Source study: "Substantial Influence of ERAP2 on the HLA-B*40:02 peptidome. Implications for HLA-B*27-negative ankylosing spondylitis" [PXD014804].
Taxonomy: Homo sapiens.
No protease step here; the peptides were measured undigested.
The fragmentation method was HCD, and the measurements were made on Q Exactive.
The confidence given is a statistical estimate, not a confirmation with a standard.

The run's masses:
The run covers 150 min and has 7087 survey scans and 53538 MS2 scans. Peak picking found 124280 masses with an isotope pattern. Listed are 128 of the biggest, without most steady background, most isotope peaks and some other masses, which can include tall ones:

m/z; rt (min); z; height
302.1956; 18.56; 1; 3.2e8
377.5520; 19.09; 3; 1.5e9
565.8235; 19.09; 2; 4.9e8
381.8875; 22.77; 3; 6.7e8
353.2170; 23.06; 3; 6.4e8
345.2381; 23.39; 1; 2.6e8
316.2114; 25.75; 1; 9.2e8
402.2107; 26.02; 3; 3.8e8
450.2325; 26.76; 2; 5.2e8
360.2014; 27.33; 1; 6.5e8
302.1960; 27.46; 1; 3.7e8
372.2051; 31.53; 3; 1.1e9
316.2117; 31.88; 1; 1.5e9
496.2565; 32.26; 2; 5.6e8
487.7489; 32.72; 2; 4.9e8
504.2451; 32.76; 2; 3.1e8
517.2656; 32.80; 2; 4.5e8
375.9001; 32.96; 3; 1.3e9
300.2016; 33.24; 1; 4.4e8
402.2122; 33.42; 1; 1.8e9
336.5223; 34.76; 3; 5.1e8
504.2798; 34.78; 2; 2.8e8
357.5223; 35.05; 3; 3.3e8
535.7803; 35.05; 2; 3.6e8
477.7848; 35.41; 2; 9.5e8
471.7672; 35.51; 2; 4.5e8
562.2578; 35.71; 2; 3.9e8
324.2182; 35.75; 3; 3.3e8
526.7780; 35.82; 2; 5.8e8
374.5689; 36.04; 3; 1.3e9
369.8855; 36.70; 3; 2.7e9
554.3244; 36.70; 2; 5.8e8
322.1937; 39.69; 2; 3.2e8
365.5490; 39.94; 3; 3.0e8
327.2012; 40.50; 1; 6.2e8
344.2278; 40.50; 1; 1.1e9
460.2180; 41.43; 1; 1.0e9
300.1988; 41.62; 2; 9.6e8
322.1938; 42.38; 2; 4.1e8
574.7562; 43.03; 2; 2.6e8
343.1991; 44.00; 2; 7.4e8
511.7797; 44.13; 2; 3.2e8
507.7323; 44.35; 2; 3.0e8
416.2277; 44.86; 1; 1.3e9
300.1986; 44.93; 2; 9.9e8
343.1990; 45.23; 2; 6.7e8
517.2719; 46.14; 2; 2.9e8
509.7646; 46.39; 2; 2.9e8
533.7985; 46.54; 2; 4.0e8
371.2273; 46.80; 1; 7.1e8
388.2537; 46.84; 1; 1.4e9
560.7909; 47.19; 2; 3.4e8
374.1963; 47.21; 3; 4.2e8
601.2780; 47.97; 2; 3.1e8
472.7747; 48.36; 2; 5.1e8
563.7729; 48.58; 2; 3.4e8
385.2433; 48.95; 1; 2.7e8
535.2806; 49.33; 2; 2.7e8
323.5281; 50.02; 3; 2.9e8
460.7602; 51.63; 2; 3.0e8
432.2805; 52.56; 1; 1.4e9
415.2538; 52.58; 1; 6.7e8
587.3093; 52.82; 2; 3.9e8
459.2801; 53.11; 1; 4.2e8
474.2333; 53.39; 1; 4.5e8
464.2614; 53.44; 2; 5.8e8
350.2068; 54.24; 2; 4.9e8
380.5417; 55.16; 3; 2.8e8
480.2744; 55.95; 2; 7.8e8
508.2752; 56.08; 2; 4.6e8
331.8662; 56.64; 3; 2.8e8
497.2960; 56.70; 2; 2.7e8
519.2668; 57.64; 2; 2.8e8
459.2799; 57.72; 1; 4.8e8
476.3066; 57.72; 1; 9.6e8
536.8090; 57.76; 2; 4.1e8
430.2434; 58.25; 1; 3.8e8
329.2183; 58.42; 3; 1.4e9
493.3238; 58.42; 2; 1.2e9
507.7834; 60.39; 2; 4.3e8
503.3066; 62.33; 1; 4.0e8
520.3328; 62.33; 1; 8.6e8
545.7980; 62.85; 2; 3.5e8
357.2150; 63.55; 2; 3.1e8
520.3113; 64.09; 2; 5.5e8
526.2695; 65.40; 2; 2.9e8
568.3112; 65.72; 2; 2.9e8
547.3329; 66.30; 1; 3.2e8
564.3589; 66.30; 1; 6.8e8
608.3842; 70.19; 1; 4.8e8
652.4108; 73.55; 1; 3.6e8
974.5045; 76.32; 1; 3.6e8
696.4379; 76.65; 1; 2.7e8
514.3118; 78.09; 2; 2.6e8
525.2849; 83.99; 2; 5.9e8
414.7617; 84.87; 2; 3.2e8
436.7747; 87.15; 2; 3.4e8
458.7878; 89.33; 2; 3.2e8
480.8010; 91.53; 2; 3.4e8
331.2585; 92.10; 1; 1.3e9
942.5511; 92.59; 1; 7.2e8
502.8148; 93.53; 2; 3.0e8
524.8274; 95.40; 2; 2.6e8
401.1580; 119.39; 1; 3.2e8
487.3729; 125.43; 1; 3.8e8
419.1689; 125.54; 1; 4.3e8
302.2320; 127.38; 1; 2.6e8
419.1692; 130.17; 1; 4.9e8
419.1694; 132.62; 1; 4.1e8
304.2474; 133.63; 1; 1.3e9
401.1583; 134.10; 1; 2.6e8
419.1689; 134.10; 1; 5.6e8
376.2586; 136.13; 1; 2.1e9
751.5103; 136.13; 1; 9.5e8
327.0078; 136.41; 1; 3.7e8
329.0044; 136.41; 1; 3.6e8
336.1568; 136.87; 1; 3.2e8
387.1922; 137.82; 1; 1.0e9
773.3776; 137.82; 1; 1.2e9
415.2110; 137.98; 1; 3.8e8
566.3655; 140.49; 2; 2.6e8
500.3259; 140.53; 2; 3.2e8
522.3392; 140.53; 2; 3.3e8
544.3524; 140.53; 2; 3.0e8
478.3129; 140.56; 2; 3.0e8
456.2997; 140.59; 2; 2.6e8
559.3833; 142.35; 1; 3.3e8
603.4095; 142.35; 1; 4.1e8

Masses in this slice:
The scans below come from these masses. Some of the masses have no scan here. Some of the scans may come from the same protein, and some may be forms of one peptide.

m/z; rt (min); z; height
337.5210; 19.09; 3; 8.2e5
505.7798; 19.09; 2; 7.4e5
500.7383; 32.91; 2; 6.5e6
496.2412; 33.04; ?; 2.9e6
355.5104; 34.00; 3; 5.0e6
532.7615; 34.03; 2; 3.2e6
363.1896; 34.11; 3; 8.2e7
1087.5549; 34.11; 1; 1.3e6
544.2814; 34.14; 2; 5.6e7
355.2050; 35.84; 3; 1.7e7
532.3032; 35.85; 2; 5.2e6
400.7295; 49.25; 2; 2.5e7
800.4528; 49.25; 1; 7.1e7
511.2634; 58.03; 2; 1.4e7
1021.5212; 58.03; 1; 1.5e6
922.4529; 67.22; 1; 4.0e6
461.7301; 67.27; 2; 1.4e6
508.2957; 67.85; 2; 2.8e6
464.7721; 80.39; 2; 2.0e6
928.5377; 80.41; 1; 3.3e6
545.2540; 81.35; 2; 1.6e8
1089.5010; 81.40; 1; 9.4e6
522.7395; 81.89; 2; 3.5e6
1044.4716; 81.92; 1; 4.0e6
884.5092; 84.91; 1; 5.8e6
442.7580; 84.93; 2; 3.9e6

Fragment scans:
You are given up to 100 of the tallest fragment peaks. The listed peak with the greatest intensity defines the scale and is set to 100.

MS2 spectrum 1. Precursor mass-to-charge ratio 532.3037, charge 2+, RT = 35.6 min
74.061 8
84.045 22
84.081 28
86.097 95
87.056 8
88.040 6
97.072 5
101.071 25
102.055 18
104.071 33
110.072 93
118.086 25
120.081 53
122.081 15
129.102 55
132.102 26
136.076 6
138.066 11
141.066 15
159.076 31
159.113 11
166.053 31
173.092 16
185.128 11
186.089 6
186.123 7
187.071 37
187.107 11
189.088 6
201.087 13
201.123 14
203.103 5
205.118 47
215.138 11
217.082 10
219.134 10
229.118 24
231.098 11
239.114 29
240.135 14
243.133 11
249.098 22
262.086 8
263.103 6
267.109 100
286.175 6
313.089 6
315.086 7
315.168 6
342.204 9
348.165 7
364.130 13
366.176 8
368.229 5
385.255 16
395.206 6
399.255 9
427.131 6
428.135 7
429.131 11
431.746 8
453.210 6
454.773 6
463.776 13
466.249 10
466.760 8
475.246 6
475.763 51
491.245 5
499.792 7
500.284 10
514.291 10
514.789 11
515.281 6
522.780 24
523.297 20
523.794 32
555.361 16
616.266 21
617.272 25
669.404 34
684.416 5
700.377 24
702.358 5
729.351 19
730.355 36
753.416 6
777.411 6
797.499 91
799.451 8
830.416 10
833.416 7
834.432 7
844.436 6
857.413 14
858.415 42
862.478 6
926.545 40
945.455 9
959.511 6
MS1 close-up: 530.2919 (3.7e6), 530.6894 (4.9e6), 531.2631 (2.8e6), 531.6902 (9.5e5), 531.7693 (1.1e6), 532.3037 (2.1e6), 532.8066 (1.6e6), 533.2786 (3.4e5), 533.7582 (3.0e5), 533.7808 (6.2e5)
Best candidate: HEKNGLPRL - 0.99
Protein: Carbohydrate sulfotransferase 10 (CHST10, O43529)
Peak identities: 84.05 [immonium E-H2O]; 84.08 [immonium K-NH3]; 86.10 [immonium L/I]; 87.06 [immonium N]; 102.06 [immonium E]; 110.07 [immonium H]; 132.10 [y1]; 239.11 [a2]; 249.10 [b2-H2O]; 267.11 [b2]; 368.23 [y3-NH3]; 385.26 [y3]; 395.21 [b3]; 399.26 [y7^2]; 454.77 [y8-H2O^2]; 463.78 [y8^2]; 466.76 [b8^2]; 523.30 [precursor-H2O^2]; 523.79 [precursor-NH3^2]; 555.36 [y5]; 669.40 [y6]; 797.50 [y7]; 926.55 [y8]

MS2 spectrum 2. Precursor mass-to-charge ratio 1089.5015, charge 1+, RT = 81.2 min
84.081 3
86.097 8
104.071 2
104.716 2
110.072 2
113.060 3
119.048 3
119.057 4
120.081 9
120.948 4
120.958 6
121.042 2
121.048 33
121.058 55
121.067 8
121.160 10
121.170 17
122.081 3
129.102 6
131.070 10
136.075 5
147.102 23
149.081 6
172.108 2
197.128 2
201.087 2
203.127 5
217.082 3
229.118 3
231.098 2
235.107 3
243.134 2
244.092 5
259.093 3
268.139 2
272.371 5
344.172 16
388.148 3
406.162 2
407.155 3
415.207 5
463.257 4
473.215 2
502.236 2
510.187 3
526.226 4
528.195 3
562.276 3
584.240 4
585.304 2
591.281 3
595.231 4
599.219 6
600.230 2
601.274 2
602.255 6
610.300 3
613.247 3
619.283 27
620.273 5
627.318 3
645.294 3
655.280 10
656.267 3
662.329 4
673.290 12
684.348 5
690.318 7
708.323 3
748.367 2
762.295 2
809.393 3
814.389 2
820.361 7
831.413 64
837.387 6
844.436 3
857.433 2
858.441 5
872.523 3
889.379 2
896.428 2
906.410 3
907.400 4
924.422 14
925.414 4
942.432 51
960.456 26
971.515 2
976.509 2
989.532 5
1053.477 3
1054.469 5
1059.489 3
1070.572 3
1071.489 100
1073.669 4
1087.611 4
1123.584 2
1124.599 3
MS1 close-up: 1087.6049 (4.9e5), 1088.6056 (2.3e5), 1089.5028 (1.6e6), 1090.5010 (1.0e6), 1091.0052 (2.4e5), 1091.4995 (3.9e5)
Best candidate: EEFGRFASF - 0.95
Protein: HLA class II histocompatibility antigen, DR alpha chain (HLA-DRA, P01903)
Peak identities: 120.08 [immonium F]; 231.10 [a2]; 235.11 [y2-H2O]; 259.09 [b2]; 406.16 [b3]; 601.27 [b5-H2O]; 602.26 [b5-NH3]; 610.30 [y5-NH3]; 619.28 [b5]; 627.32 [y5]; 684.35 [y6]; 809.39 [a7]; 814.39 [y7-NH3]; 820.36 [b7-NH3]; 831.41 [y7]; 837.39 [b7]; 896.43 [a8]; 906.41 [b8-H2O]; 907.40 [b8-NH3]; 924.42 [b8]; 960.46 [y8]; 1071.49 [precursor-H2O]

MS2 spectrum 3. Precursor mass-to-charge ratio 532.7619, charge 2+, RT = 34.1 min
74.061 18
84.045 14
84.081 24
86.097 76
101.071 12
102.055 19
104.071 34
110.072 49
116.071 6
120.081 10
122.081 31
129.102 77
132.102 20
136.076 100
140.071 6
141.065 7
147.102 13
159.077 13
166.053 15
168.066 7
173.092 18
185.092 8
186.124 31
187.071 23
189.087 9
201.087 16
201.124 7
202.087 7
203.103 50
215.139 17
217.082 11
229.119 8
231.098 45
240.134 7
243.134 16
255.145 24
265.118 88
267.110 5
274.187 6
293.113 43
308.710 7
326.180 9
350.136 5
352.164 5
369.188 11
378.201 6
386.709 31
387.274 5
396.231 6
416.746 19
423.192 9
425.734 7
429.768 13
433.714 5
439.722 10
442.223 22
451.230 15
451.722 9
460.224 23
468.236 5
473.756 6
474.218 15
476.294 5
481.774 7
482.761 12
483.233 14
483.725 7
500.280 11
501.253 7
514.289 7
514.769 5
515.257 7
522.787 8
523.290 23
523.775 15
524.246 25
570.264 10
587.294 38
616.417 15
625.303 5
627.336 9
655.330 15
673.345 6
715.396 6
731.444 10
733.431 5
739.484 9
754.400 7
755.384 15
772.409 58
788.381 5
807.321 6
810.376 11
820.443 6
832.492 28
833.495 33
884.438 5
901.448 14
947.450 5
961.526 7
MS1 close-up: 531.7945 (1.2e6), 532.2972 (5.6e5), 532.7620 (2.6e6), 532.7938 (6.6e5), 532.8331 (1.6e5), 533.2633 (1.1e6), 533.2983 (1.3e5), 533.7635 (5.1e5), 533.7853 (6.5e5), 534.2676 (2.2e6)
Best candidate: YEGKFANHV - 0.99
Protein: Gasdermin-E (GSDME, O60443)
Peak identities: 84.05 [immonium E-H2O]; 84.08 [immonium K-NH3]; 102.06 [immonium E]; 110.07 [immonium H]; 120.08 [immonium F]; 136.08 [immonium Y]; 255.15 [y2]; 265.12 [a2]; 293.11 [b2]; 350.14 [b3]; 352.16 [y3-NH3]; 369.19 [y3]; 386.71 [y7^2]; 442.22 [y8-H2O^2]; 451.23 [y8^2]; 460.22 [b4-H2O]; 474.22 [b8^2]; 524.25 [precursor-NH3^2]; 570.26 [y5-NH3]; 587.29 [y5]; 625.30 [b5]; 715.40 [y6]; 755.38 [y7-NH3]; 772.41 [y7]; 810.38 [b7]; 901.45 [y8]

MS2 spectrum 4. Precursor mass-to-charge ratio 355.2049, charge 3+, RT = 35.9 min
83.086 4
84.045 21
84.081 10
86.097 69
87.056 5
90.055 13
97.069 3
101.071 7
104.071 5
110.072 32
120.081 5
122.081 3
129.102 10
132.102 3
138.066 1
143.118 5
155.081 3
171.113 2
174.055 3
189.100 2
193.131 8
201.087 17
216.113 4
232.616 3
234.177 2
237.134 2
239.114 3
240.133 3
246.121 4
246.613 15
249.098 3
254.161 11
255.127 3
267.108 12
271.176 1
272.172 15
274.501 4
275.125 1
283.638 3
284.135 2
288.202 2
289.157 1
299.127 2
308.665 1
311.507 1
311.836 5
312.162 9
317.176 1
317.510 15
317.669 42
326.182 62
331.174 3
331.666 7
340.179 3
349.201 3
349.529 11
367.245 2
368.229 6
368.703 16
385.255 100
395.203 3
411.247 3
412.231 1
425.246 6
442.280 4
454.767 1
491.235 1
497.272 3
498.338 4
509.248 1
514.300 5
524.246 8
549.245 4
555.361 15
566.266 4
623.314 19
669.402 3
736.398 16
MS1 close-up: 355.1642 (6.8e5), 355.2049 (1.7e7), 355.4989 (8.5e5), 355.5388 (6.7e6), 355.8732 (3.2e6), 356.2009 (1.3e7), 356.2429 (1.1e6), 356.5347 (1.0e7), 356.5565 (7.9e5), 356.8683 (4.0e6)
Same neutral mass as scan 1, in a different charge state and at about the same time. The peaks in common include scan 1's b2, b3, y1, y3, y5 and y6.
Best candidate: HEKNGLPRL - 0.99
Protein: Carbohydrate sulfotransferase 10 (CHST10, O43529)
Peak identities: 84.05 [immonium E-H2O]; 84.08 [immonium K-NH3]; 86.10 [immonium L/I]; 87.06 [immonium N]; 110.07 [immonium H]; 132.10 [y1]; 143.12 [int GL-CO]; 171.11 [int GL]; 189.10 [b3-H2O^2]; 193.13 [y3^2]; 239.11 [a2]; 246.12 [b4-H2O^2]; 246.61 [b4-NH3^2]; 249.10 [b2-H2O]; 254.16 [int PR]; 255.13 [b4^2]; 267.11 [b2]; 271.18 [y2-NH3]; 275.13 [b5-NH3^2]; 283.64 [b5^2]; 288.20 [y2]; 331.17 [b6-H2O^2]; 331.67 [b6-NH3^2]; 340.18 [b6^2]; 349.20 [precursor-H2O^3]; 349.53 [precursor-NH3^3]; 367.25 [y3-H2O]; 368.23 [y3-NH3]; 385.26 [y3]; 395.20 [b3]; 454.77 [y8-H2O^2]; 491.24 [b4-H2O]; 498.34 [y4]; 509.25 [b4]; 549.25 [b5-NH3]; 555.36 [y5]; 566.27 [b5]; 669.40 [y6]

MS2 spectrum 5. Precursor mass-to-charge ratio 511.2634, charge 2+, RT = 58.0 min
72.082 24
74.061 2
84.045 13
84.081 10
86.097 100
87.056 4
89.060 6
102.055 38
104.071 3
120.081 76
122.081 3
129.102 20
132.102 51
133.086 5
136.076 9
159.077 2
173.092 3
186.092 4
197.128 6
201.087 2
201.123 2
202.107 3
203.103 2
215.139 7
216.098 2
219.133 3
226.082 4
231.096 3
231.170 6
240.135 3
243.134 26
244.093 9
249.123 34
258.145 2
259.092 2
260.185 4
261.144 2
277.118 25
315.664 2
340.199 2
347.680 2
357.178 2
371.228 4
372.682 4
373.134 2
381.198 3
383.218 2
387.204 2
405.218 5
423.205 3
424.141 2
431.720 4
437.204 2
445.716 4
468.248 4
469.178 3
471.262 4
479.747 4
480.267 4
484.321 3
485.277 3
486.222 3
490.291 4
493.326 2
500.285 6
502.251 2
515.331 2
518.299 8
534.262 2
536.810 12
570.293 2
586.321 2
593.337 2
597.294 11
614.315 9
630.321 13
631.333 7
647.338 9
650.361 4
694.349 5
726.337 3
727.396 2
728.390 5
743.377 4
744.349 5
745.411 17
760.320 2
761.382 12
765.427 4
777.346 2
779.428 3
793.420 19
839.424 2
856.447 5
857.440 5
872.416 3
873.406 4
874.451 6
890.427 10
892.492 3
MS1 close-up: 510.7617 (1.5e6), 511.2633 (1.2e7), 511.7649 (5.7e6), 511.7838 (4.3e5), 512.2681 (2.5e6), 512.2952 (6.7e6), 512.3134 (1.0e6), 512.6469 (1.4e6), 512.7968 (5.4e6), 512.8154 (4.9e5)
Best candidate: FEKIENEL - 0.99
Protein: V-type proton ATPase 116 kDa subunit a 1 (ATP6V0A1, Q93050)
Peak identities: 84.05 [immonium E-H2O]; 84.08 [immonium K-NH3]; 86.10 [immonium L/I]; 87.06 [immonium N]; 102.06 [immonium E]; 120.08 [immonium F]; 132.10 [y1]; 216.10 [int EN-CO]; 226.08 [int EN-H2O]; 240.14 [int EK-H2O]; 243.13 [y2-H2O]; 244.09 [int EN]; 249.12 [a2]; 258.15 [int EK]; 261.14 [y2]; 277.12 [b2]; 315.66 [b5-NH3^2]; 357.18 [y3-H2O]; 371.23 [int EKI]; 372.68 [b6-NH3^2]; 373.13 [int ENE]; 381.20 [b6^2]; 387.20 [b3-H2O]; 405.22 [b3]; 437.20 [b7-NH3^2]; 445.72 [b7^2]; 486.22 [y4-H2O]; 500.29 [b4-H2O]; 502.25 [precursor-H2O^2]; 518.30 [b4]; 630.32 [b5-NH3]; 647.34 [b5]; 727.40 [y6-H2O]; 728.39 [y6-NH3]; 743.38 [b6-H2O]; 744.35 [b6-NH3]; 745.41 [y6]; 761.38 [b6]; 856.45 [y7-H2O]; 872.42 [b7-H2O]; 873.41 [b7-NH3]; 874.45 [y7]; 890.43 [b7]

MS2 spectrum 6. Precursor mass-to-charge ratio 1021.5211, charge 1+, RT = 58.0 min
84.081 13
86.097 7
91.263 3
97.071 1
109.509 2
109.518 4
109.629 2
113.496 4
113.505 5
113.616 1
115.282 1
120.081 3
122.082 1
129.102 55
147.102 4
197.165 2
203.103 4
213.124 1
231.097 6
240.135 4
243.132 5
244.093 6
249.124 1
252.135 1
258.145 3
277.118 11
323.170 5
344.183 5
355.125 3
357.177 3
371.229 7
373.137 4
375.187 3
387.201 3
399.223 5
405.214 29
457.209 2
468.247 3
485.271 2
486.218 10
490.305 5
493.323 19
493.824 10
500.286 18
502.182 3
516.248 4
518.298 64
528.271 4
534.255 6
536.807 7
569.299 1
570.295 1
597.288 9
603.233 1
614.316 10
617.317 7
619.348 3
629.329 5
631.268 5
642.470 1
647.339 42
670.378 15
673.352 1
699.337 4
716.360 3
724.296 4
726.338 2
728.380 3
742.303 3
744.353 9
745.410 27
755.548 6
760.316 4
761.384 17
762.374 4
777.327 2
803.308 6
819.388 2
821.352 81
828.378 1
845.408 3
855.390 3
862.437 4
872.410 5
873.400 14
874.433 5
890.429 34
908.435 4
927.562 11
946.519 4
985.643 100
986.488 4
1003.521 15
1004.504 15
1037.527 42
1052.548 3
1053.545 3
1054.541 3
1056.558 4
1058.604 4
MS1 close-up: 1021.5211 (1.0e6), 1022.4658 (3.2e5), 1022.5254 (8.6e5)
The same neutral mass as scan 5, in a different charge state and at about the same time. The peaks in common include scan 5's b2, b3, b4, b5, b6, b7 and y6.
Best candidate: FEKIENEL - 0.99
Protein: V-type proton ATPase 116 kDa subunit a 1 (ATP6V0A1, Q93050)
Peak identities: 84.08 [immonium K-NH3]; 86.10 [immonium L/I]; 120.08 [immonium F]; 243.13 [y2-H2O]; 249.12 [a2]; 277.12 [b2]; 355.13 [int ENE-H2O]; 357.18 [y3-H2O]; 371.23 [int EKI]; 373.14 [int ENE]; 375.19 [y3]; 405.21 [b3]; 485.27 [int KIEN]; 486.22 [y4-H2O]; 490.31 [a4]; 500.29 [b4-H2O]; 518.30 [b4]; 617.32 [y5]; 619.35 [a5]; 629.33 [b5-H2O]; 647.34 [b5]; 728.38 [y6-NH3]; 744.35 [b6-NH3]; 745.41 [y6]; 761.38 [b6]; 862.44 [a7]; 872.41 [b7-H2O]; 873.40 [b7-NH3]; 890.43 [b7]

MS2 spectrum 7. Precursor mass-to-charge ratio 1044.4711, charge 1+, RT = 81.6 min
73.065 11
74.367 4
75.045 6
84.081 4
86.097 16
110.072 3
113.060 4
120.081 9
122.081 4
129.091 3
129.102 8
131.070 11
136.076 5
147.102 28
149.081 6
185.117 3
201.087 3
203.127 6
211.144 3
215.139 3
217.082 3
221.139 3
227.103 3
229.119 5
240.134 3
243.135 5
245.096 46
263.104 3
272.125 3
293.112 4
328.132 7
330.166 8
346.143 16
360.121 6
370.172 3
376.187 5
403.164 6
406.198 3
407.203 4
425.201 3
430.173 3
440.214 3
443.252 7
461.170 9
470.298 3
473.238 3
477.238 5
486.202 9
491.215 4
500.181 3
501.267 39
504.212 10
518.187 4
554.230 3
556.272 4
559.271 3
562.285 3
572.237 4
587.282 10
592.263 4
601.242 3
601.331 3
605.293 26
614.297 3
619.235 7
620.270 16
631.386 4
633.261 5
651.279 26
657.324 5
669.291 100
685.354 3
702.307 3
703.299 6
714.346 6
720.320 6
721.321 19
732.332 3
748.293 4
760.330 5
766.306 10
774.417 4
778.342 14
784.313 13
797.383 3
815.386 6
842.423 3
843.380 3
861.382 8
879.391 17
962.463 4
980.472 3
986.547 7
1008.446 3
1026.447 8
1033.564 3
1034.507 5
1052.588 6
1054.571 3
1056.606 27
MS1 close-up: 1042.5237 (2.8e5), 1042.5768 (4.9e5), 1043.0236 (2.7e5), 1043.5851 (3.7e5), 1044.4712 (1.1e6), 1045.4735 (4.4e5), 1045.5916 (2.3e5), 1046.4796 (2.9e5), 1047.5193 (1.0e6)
Best candidate: LFDPM[Oxidation]TGTF - 0.99
Protein: General transcription factor IIE subunit 1 (GTF2E1, P29083)
Peak identities: 86.10 [immonium L/I]; 120.08 [immonium F]; 328.13 [int PM[Oxidation]T-H2O]; 346.14 [int PM[Oxidation]T]; 360.12 [int DPM[Oxidation]]; 376.19 [b3]; 403.16 [int PM[Oxidation]TG]; 425.20 [y4]; 461.17 [int DPM[Oxidation]T]; 473.24 [b4]; 504.21 [int PM[Oxidation]TGT]; 554.23 [y5-H2O]; 556.27 [b5-CH4SO]; 572.24 [y5]; 605.29 [y6-CH4SO]; 620.27 [b5]; 651.28 [y6-H2O]; 657.32 [b6-CH4SO]; 669.29 [y6]; 714.35 [b7-CH4SO]; 720.32 [y7-CH4SO]; 721.32 [b6]; 760.33 [b7-H2O]; 766.31 [y7-H2O]; 778.34 [b7]; 784.31 [y7]; 815.39 [b8-CH4SO]; 861.38 [b8-H2O]; 879.39 [b8]; 980.47 [precursor-CH4SO]; 1026.45 [precursor-H2O]

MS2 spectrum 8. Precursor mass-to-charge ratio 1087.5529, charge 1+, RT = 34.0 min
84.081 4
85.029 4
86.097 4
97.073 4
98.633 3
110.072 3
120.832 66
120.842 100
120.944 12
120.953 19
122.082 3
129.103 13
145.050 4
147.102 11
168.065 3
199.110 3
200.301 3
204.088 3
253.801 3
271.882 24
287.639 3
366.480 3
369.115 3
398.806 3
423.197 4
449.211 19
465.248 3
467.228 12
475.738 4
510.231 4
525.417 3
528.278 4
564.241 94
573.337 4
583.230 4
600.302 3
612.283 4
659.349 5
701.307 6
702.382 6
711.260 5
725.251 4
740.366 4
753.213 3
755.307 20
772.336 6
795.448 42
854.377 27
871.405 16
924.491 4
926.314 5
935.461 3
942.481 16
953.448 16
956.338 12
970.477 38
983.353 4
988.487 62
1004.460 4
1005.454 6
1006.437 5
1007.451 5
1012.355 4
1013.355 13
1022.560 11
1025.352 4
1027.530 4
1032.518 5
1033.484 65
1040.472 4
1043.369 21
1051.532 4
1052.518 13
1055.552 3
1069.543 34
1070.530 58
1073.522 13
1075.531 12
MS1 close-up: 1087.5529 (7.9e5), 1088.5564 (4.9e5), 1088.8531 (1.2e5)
Best candidate: YERDHAVVV - 0.99
Protein: RNA 2'-O-methyltransferase FBLL1 (FBLL1, A6NHQ2) (or a close relative)
Peak identities: 110.07 [immonium H]; 423.20 [int DHAV]; 449.21 [b3]; 564.24 [b4]; 701.31 [b5]; 755.31 [b6-NH3]; 772.34 [b6]; 795.45 [y7]; 854.38 [b7-NH3]; 871.41 [b7]; 924.49 [y8]; 942.48 [a8]; 953.45 [b8-NH3]; 970.48 [b8]; 1069.54 [precursor-H2O]; 1070.53 [precursor-NH3]

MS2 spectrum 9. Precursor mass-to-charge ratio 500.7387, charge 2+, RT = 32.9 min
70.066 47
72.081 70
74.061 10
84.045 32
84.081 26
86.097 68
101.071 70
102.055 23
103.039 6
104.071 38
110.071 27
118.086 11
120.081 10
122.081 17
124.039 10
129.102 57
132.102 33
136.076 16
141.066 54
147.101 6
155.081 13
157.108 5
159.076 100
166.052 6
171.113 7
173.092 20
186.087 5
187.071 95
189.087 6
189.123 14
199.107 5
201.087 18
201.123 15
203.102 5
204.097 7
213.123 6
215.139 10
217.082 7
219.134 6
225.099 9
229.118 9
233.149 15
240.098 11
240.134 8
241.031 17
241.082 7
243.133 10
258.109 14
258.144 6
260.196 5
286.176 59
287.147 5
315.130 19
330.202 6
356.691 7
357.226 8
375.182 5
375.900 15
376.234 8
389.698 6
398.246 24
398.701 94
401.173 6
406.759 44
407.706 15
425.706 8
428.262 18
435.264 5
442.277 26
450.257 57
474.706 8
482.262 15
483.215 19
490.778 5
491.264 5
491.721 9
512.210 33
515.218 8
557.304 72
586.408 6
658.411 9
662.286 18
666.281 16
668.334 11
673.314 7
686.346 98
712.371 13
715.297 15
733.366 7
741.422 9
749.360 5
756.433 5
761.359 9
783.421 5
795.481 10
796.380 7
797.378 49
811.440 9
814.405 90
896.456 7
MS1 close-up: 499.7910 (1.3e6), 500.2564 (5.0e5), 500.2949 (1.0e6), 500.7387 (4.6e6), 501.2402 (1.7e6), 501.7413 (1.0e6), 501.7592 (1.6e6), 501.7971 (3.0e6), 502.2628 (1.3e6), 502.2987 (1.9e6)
Best candidate: GEQEDRPGL - 0.99
Protein: Lymphocyte-specific protein 1 (LSP1, P33241)
Peak identities: 70.07 [immonium P]; 84.05 [immonium E-H2O]; 86.10 [immonium L/I]; 101.07 [immonium Q]; 102.06 [immonium E]; 132.10 [y1]; 155.08 [int PG]; 159.08 [a2]; 171.11 [y2-H2O]; 187.07 [b2]; 189.12 [y2]; 240.10 [int EQ-H2O]; 258.11 [int EQ]; 286.18 [y3]; 315.13 [b3]; 398.70 [y7-H2O^2]; 407.71 [y7^2]; 442.28 [y4]; 557.30 [y5]; 668.33 [y6-H2O]; 686.35 [y6]; 715.30 [b6]; 797.38 [y7-NH3]; 814.41 [y7]

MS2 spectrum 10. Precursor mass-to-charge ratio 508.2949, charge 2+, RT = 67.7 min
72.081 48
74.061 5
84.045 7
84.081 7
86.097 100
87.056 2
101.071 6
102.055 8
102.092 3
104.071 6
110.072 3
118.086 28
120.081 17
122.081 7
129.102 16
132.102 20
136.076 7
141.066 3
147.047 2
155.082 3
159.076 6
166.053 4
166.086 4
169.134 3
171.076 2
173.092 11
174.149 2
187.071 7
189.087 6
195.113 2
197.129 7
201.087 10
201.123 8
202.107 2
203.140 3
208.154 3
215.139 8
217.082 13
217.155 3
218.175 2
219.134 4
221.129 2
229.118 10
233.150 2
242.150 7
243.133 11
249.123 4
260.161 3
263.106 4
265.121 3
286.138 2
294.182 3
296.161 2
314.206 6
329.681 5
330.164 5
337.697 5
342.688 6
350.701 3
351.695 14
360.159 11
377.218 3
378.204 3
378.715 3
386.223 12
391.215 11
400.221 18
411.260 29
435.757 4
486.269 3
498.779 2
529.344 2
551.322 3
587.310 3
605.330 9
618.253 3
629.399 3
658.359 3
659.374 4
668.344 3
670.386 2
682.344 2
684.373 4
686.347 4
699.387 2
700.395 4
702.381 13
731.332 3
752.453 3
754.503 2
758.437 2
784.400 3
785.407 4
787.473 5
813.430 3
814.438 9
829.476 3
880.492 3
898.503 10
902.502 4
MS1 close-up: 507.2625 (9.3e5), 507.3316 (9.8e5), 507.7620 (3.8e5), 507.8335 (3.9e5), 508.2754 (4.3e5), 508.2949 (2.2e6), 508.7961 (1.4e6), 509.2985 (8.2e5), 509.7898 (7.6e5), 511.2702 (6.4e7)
Best candidate: IDKFTPPVV - 0.99
Protein: HLA class II histocompatibility antigen, DR alpha chain (HLA-DRA, P01903)
Peak identities: 72.08 [immonium V]; 74.06 [immonium T]; 84.08 [immonium K-NH3]; 86.10 [immonium L/I]; 118.09 [y1]; 120.08 [immonium F]; 169.13 [int PV-CO]; 195.11 [int PP]; 197.13 [int PV]; 201.12 [a2]; 217.16 [y2]; 221.13 [int FT-CO]; 229.12 [b2]; 249.12 [int FT]; 294.18 [int PPV]; 296.16 [int TPP]; 314.21 [y3]; 342.69 [b6-H2O^2]; 351.70 [b6^2]; 377.22 [int KFT]; 391.22 [b7-H2O^2]; 400.22 [b7^2]; 411.26 [y4]; 486.27 [b4-H2O]; 605.33 [b5]; 659.37 [y6]; 684.37 [b6-H2O]; 702.38 [b6]; 787.47 [y7]; 880.49 [b8-H2O]; 898.50 [b8]; 902.50 [y8]

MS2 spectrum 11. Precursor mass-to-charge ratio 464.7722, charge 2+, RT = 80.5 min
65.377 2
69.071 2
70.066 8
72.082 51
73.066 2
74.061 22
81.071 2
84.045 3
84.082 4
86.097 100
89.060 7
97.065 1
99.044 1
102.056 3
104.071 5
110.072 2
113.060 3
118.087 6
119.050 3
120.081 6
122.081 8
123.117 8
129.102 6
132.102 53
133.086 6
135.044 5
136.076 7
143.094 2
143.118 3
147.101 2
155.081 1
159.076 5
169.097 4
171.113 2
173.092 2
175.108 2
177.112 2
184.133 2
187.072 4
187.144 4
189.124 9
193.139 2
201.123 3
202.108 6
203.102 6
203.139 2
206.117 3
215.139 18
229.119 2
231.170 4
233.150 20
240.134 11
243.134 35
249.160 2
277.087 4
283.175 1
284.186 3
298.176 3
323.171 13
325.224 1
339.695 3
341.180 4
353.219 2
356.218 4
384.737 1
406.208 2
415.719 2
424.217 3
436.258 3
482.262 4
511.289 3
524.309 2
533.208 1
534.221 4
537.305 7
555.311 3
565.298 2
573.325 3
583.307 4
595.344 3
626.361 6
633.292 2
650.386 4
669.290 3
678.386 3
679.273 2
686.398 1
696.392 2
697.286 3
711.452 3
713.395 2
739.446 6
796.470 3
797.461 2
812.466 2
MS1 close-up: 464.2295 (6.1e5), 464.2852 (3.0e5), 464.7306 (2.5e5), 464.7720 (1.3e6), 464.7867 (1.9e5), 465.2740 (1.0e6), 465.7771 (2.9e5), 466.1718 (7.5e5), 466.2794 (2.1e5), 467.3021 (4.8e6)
Best candidate: LEIPAATTI - 0.99
Protein: Gasdermin-E (GSDME, O60443)
Peak identities: 70.07 [immonium P]; 74.06 [immonium T]; 84.05 [immonium E-H2O]; 86.10 [immonium L/I]; 102.06 [immonium E]; 132.10 [y1]; 155.08 [int AT-H2O]; 169.10 [int PA]; 173.09 [int AT]; 175.11 [int TT-CO]; 203.10 [int TT]; 215.14 [a2]; 233.15 [y2]; 240.13 [int PAA]; 243.13 [b2]; 341.18 [int PAAT]; 353.22 [int IPAA]; 356.22 [b3]; 524.31 [b5]; 555.31 [y6-H2O]; 573.33 [y6]; 595.34 [b6]; 678.39 [b7-H2O]; 696.39 [b7]

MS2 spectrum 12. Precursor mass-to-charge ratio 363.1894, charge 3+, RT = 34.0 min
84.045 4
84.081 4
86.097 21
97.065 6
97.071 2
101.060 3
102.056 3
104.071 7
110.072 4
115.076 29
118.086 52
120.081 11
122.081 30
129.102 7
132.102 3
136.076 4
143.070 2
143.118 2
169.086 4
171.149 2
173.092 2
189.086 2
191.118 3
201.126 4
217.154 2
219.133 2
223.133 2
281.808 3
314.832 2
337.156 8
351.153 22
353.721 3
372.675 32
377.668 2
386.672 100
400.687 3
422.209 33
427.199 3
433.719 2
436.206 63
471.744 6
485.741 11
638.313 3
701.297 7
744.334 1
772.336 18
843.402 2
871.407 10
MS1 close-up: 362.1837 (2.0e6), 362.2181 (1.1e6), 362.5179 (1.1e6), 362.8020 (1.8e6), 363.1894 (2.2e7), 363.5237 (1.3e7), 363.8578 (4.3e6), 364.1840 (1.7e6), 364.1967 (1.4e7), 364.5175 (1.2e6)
The same neutral mass as scan 8, in a different charge state and at about the same time. The peaks in common include that scan's b5, b6 and b7.
Best candidate: YERDHAVVV - 0.99
Protein: RNA 2'-O-methyltransferase FBLL1 (FBLL1, A6NHQ2) (or a close relative)
Peak identities: 84.05 [immonium E-H2O]; 102.06 [immonium E]; 110.07 [immonium H]; 118.09 [y1]; 136.08 [immonium Y]; 217.15 [y2]; 351.15 [b5^2]; 377.67 [b6-H2O^2]; 386.67 [b6^2]; 427.20 [b7-H2O^2]; 436.21 [b7^2]; 485.74 [b8^2]; 701.30 [b5]; 772.34 [b6]; 871.41 [b7]

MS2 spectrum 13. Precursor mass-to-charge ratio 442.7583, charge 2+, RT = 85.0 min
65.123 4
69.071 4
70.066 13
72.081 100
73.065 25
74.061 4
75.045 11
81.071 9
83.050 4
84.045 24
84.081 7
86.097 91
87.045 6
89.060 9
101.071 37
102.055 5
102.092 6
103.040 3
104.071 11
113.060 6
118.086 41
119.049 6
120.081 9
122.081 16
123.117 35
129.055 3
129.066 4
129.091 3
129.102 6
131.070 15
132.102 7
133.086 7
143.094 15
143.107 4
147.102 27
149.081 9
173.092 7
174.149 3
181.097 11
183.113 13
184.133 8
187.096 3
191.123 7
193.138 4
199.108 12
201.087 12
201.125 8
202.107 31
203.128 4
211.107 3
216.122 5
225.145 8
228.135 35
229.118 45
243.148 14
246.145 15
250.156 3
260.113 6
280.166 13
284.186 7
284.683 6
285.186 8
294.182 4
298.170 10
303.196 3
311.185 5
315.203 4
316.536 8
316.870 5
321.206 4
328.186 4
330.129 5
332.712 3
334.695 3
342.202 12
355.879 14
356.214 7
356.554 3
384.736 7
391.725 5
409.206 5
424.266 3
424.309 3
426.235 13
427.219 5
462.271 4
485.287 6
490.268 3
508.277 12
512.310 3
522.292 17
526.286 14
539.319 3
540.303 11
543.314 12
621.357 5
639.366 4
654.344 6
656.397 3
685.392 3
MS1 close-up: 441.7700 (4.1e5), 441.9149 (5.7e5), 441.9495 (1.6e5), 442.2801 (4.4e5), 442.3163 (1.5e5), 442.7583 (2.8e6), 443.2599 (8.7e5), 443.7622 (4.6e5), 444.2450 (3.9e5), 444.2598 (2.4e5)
Best candidate: LDIPTVQV - 0.95
Protein: Probable ATP-dependent RNA helicase DDX49 (DDX49, Q9Y6V7)
Peak identities: 70.07 [immonium P]; 72.08 [immonium V]; 74.06 [immonium T]; 84.05 [immonium Q-NH3]; 86.10 [immonium L/I]; 101.07 [immonium Q]; 118.09 [y1]; 201.13 [a2]; 211.11 [b2-H2O]; 228.14 [y2-H2O]; 229.12 [b2]; 246.15 [y2]; 328.19 [y3-NH3]; 342.20 [b3]; 426.24 [int PTVQ]; 427.22 [int DIPT]; 512.31 [a5]; 522.29 [b5-H2O]; 526.29 [y5-NH3]; 540.30 [b5]; 543.31 [y5]; 621.36 [b6-H2O]; 639.37 [b6]; 656.40 [y6]

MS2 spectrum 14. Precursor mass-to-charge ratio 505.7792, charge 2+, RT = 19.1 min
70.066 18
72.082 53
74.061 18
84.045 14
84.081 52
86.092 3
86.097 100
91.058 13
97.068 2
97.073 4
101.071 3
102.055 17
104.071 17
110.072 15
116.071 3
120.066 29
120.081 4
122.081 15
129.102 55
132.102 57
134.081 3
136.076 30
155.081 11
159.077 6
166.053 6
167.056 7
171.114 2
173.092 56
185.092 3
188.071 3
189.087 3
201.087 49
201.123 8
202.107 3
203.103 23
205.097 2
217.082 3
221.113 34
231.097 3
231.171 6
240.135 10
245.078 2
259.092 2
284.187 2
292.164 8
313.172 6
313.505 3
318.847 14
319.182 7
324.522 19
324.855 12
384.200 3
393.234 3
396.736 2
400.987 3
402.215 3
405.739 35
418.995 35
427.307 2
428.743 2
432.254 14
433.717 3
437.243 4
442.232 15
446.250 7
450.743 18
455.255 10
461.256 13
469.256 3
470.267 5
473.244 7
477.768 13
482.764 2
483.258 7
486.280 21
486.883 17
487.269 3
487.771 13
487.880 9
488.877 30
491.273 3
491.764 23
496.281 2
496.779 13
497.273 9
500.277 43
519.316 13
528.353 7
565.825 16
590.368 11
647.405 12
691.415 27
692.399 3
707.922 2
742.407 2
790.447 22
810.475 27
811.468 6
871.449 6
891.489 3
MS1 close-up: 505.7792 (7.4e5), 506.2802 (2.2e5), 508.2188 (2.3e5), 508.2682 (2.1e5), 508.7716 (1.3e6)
Best candidate: AEYKKAVTT - 0.99
Protein: SEC23-interacting protein (SEC23IP, Q9Y6Y8)
Peak identities: 72.08 [immonium V]; 74.06 [immonium T]; 84.05 [immonium E-H2O]; 84.08 [immonium K-NH3]; 102.06 [y1-H2O]; 120.07 [y1]; 136.08 [immonium Y]; 173.09 [a2]; 201.09 [b2]; 203.10 [y2-H2O]; 221.11 [y2]; 396.74 [y7-H2O^2]; 405.74 [y7^2]; 437.24 [b8-H2O^2]; 446.25 [b8^2]; 461.26 [y8-H2O^2]; 470.27 [y8^2]; 496.78 [precursor-H2O^2]; 497.27 [precursor-NH3^2]; 519.32 [y5]; 647.41 [y6]; 790.45 [b7]; 810.48 [y7]; 891.49 [b8]

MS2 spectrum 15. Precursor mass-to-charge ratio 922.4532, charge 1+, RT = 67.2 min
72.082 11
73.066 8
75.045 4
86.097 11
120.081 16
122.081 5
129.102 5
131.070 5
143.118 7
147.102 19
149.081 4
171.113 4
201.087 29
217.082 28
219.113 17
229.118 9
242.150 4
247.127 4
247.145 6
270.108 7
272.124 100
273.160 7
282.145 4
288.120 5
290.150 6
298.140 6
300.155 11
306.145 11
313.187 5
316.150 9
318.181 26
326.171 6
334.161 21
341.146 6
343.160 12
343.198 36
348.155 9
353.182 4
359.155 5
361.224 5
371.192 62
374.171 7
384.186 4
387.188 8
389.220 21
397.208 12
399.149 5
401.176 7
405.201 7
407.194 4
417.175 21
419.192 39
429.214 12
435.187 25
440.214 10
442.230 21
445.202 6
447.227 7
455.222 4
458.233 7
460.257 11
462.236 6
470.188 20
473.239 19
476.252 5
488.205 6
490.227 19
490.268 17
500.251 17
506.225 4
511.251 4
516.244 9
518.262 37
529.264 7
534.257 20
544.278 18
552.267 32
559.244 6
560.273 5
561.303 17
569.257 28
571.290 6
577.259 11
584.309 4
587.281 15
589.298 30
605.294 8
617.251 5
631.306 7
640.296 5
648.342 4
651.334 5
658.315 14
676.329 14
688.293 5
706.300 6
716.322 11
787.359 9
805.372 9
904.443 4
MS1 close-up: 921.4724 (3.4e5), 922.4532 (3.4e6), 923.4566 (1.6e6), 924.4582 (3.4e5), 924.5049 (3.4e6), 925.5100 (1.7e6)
Best candidate: AEAVFASEV - 0.99
Protein: RNA 2'-O-methyltransferase FBLL1 (FBLL1, A6NHQ2) (or a close relative)
Peak identities: 72.08 [immonium V]; 120.08 [immonium F]; 201.09 [b2]; 229.12 [y2-H2O]; 247.13 [y2]; 270.11 [int ASE-H2O]; 272.12 [b3]; 282.15 [int EAV-H2O]; 288.12 [int ASE]; 300.16 [int EAV]; 306.15 [int FAS]; 316.15 [y3-H2O]; 318.18 [int AVF]; 334.16 [y3]; 343.20 [a4]; 353.18 [b4-H2O]; 371.19 [b4]; 387.19 [y4-H2O]; 389.22 [int AVFA]; 405.20 [y4]; 435.19 [int FASE]; 447.23 [int EAVF]; 490.27 [a5]; 500.25 [b5-H2O]; 518.26 [b5]; 534.26 [y5-H2O]; 552.27 [y5]; 561.30 [a6]; 571.29 [b6-H2O]; 589.30 [b6]; 651.33 [y6]; 658.32 [b7-H2O]; 676.33 [b7]; 787.36 [b8-H2O]; 805.37 [b8]; 904.44 [precursor-H2O]

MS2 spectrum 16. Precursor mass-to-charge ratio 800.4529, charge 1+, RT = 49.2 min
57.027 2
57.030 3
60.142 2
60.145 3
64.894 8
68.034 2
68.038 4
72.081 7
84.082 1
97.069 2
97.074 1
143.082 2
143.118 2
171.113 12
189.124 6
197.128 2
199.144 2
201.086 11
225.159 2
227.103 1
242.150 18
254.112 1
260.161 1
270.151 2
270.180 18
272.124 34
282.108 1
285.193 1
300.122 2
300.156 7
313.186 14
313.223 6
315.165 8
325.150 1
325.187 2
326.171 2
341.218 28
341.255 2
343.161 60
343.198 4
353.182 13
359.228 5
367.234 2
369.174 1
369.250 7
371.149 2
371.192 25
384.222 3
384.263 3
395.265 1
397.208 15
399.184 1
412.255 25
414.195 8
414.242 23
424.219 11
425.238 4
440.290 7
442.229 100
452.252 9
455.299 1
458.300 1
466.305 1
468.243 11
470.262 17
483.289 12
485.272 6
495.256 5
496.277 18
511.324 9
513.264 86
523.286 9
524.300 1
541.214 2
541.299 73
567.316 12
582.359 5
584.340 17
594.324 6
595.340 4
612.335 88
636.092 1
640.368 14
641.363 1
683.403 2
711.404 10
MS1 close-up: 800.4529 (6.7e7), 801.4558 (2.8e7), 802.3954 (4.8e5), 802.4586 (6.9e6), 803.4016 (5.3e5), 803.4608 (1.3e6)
Best candidate: AEAAVVAVA - 0.99
Protein: Selenoprotein H (SELENOH, Q8IZQ5)
Peak identities: 72.08 [immonium V]; 143.08 [int AA]; 171.11 [y2-H2O]; 189.12 [y2]; 199.14 [int VV]; 201.09 [b2]; 242.15 [y3-H2O]; 260.16 [y3]; 270.18 [int AVV]; 272.12 [b3]; 315.17 [a4]; 325.15 [b4-H2O]; 341.22 [y4-H2O]; 343.16 [b4]; 359.23 [y4]; 369.25 [int VVAV]; 371.19 [int EAAV]; 424.22 [b5-H2O]; 442.23 [b5]; 458.30 [y5]; 523.29 [b6-H2O]; 541.30 [b6]; 584.34 [a7]; 594.32 [b7-H2O]; 612.34 [b7]; 711.40 [b8]

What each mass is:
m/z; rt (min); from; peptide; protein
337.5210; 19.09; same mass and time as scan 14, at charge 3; AEYKKAVTT; SEC23IP
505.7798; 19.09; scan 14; AEYKKAVTT; SEC23IP
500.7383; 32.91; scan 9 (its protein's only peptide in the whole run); GEQEDRPGL; LSP1 (rests on one peptide)
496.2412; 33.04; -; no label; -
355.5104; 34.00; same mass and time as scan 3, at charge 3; YEGKFANHV; GSDME
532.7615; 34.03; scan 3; YEGKFANHV; GSDME
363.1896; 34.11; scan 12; YERDHAVVV; FBLL1 (or a close relative)
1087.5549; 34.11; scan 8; YERDHAVVV; FBLL1 (or a close relative)
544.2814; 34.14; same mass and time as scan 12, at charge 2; YERDHAVVV; FBLL1 (or a close relative)
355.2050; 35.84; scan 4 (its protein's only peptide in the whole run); HEKNGLPRL; CHST10 (rests on one peptide)
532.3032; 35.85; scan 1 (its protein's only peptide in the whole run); HEKNGLPRL; CHST10 (rests on one peptide)
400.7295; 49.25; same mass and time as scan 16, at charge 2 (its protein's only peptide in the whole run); AEAAVVAVA; SELENOH (rests on one peptide)
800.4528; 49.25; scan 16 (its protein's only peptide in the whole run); AEAAVVAVA; SELENOH (rests on one peptide)
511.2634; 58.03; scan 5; FEKIENEL; ATP6V0A1
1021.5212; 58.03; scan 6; FEKIENEL; ATP6V0A1
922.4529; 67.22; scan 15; AEAVFASEV; FBLL1 (or a close relative)
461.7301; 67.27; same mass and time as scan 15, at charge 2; AEAVFASEV; FBLL1 (or a close relative)
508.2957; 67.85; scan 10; IDKFTPPVV; HLA-DRA
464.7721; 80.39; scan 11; LEIPAATTI; GSDME
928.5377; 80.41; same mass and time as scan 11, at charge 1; LEIPAATTI; GSDME
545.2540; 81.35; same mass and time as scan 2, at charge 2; EEFGRFASF; HLA-DRA
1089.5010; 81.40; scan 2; EEFGRFASF; HLA-DRA
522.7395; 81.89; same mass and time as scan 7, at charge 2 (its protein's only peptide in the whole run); LFDPM[Oxidation]TGTF; GTF2E1 (rests on one peptide)
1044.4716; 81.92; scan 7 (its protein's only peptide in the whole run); LFDPM[Oxidation]TGTF; GTF2E1 (rests on one peptide)
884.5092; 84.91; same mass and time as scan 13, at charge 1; LDIPTVQV; DDX49
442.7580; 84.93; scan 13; LDIPTVQV; DDX49

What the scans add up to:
- Scans 2 and 10: 2 peptides of HLA class II histocompatibility antigen, DR alpha chain (HLA-DRA, P01903). These scans cover residues 71-79 and 134-142 of its 254 residues.
- Scans 3 and 11: 2 peptides of Gasdermin-E (GSDME, O60443). These scans cover residues 80-88 and 209-217 of its 496 residues.
- Scans 8, 12 and 15: 2 peptides of RNA 2'-O-methyltransferase FBLL1 (FBLL1, A6NHQ2). These scans cover residues 287-295 and 314-322 of its 334 residues. Each could also come from a close relative.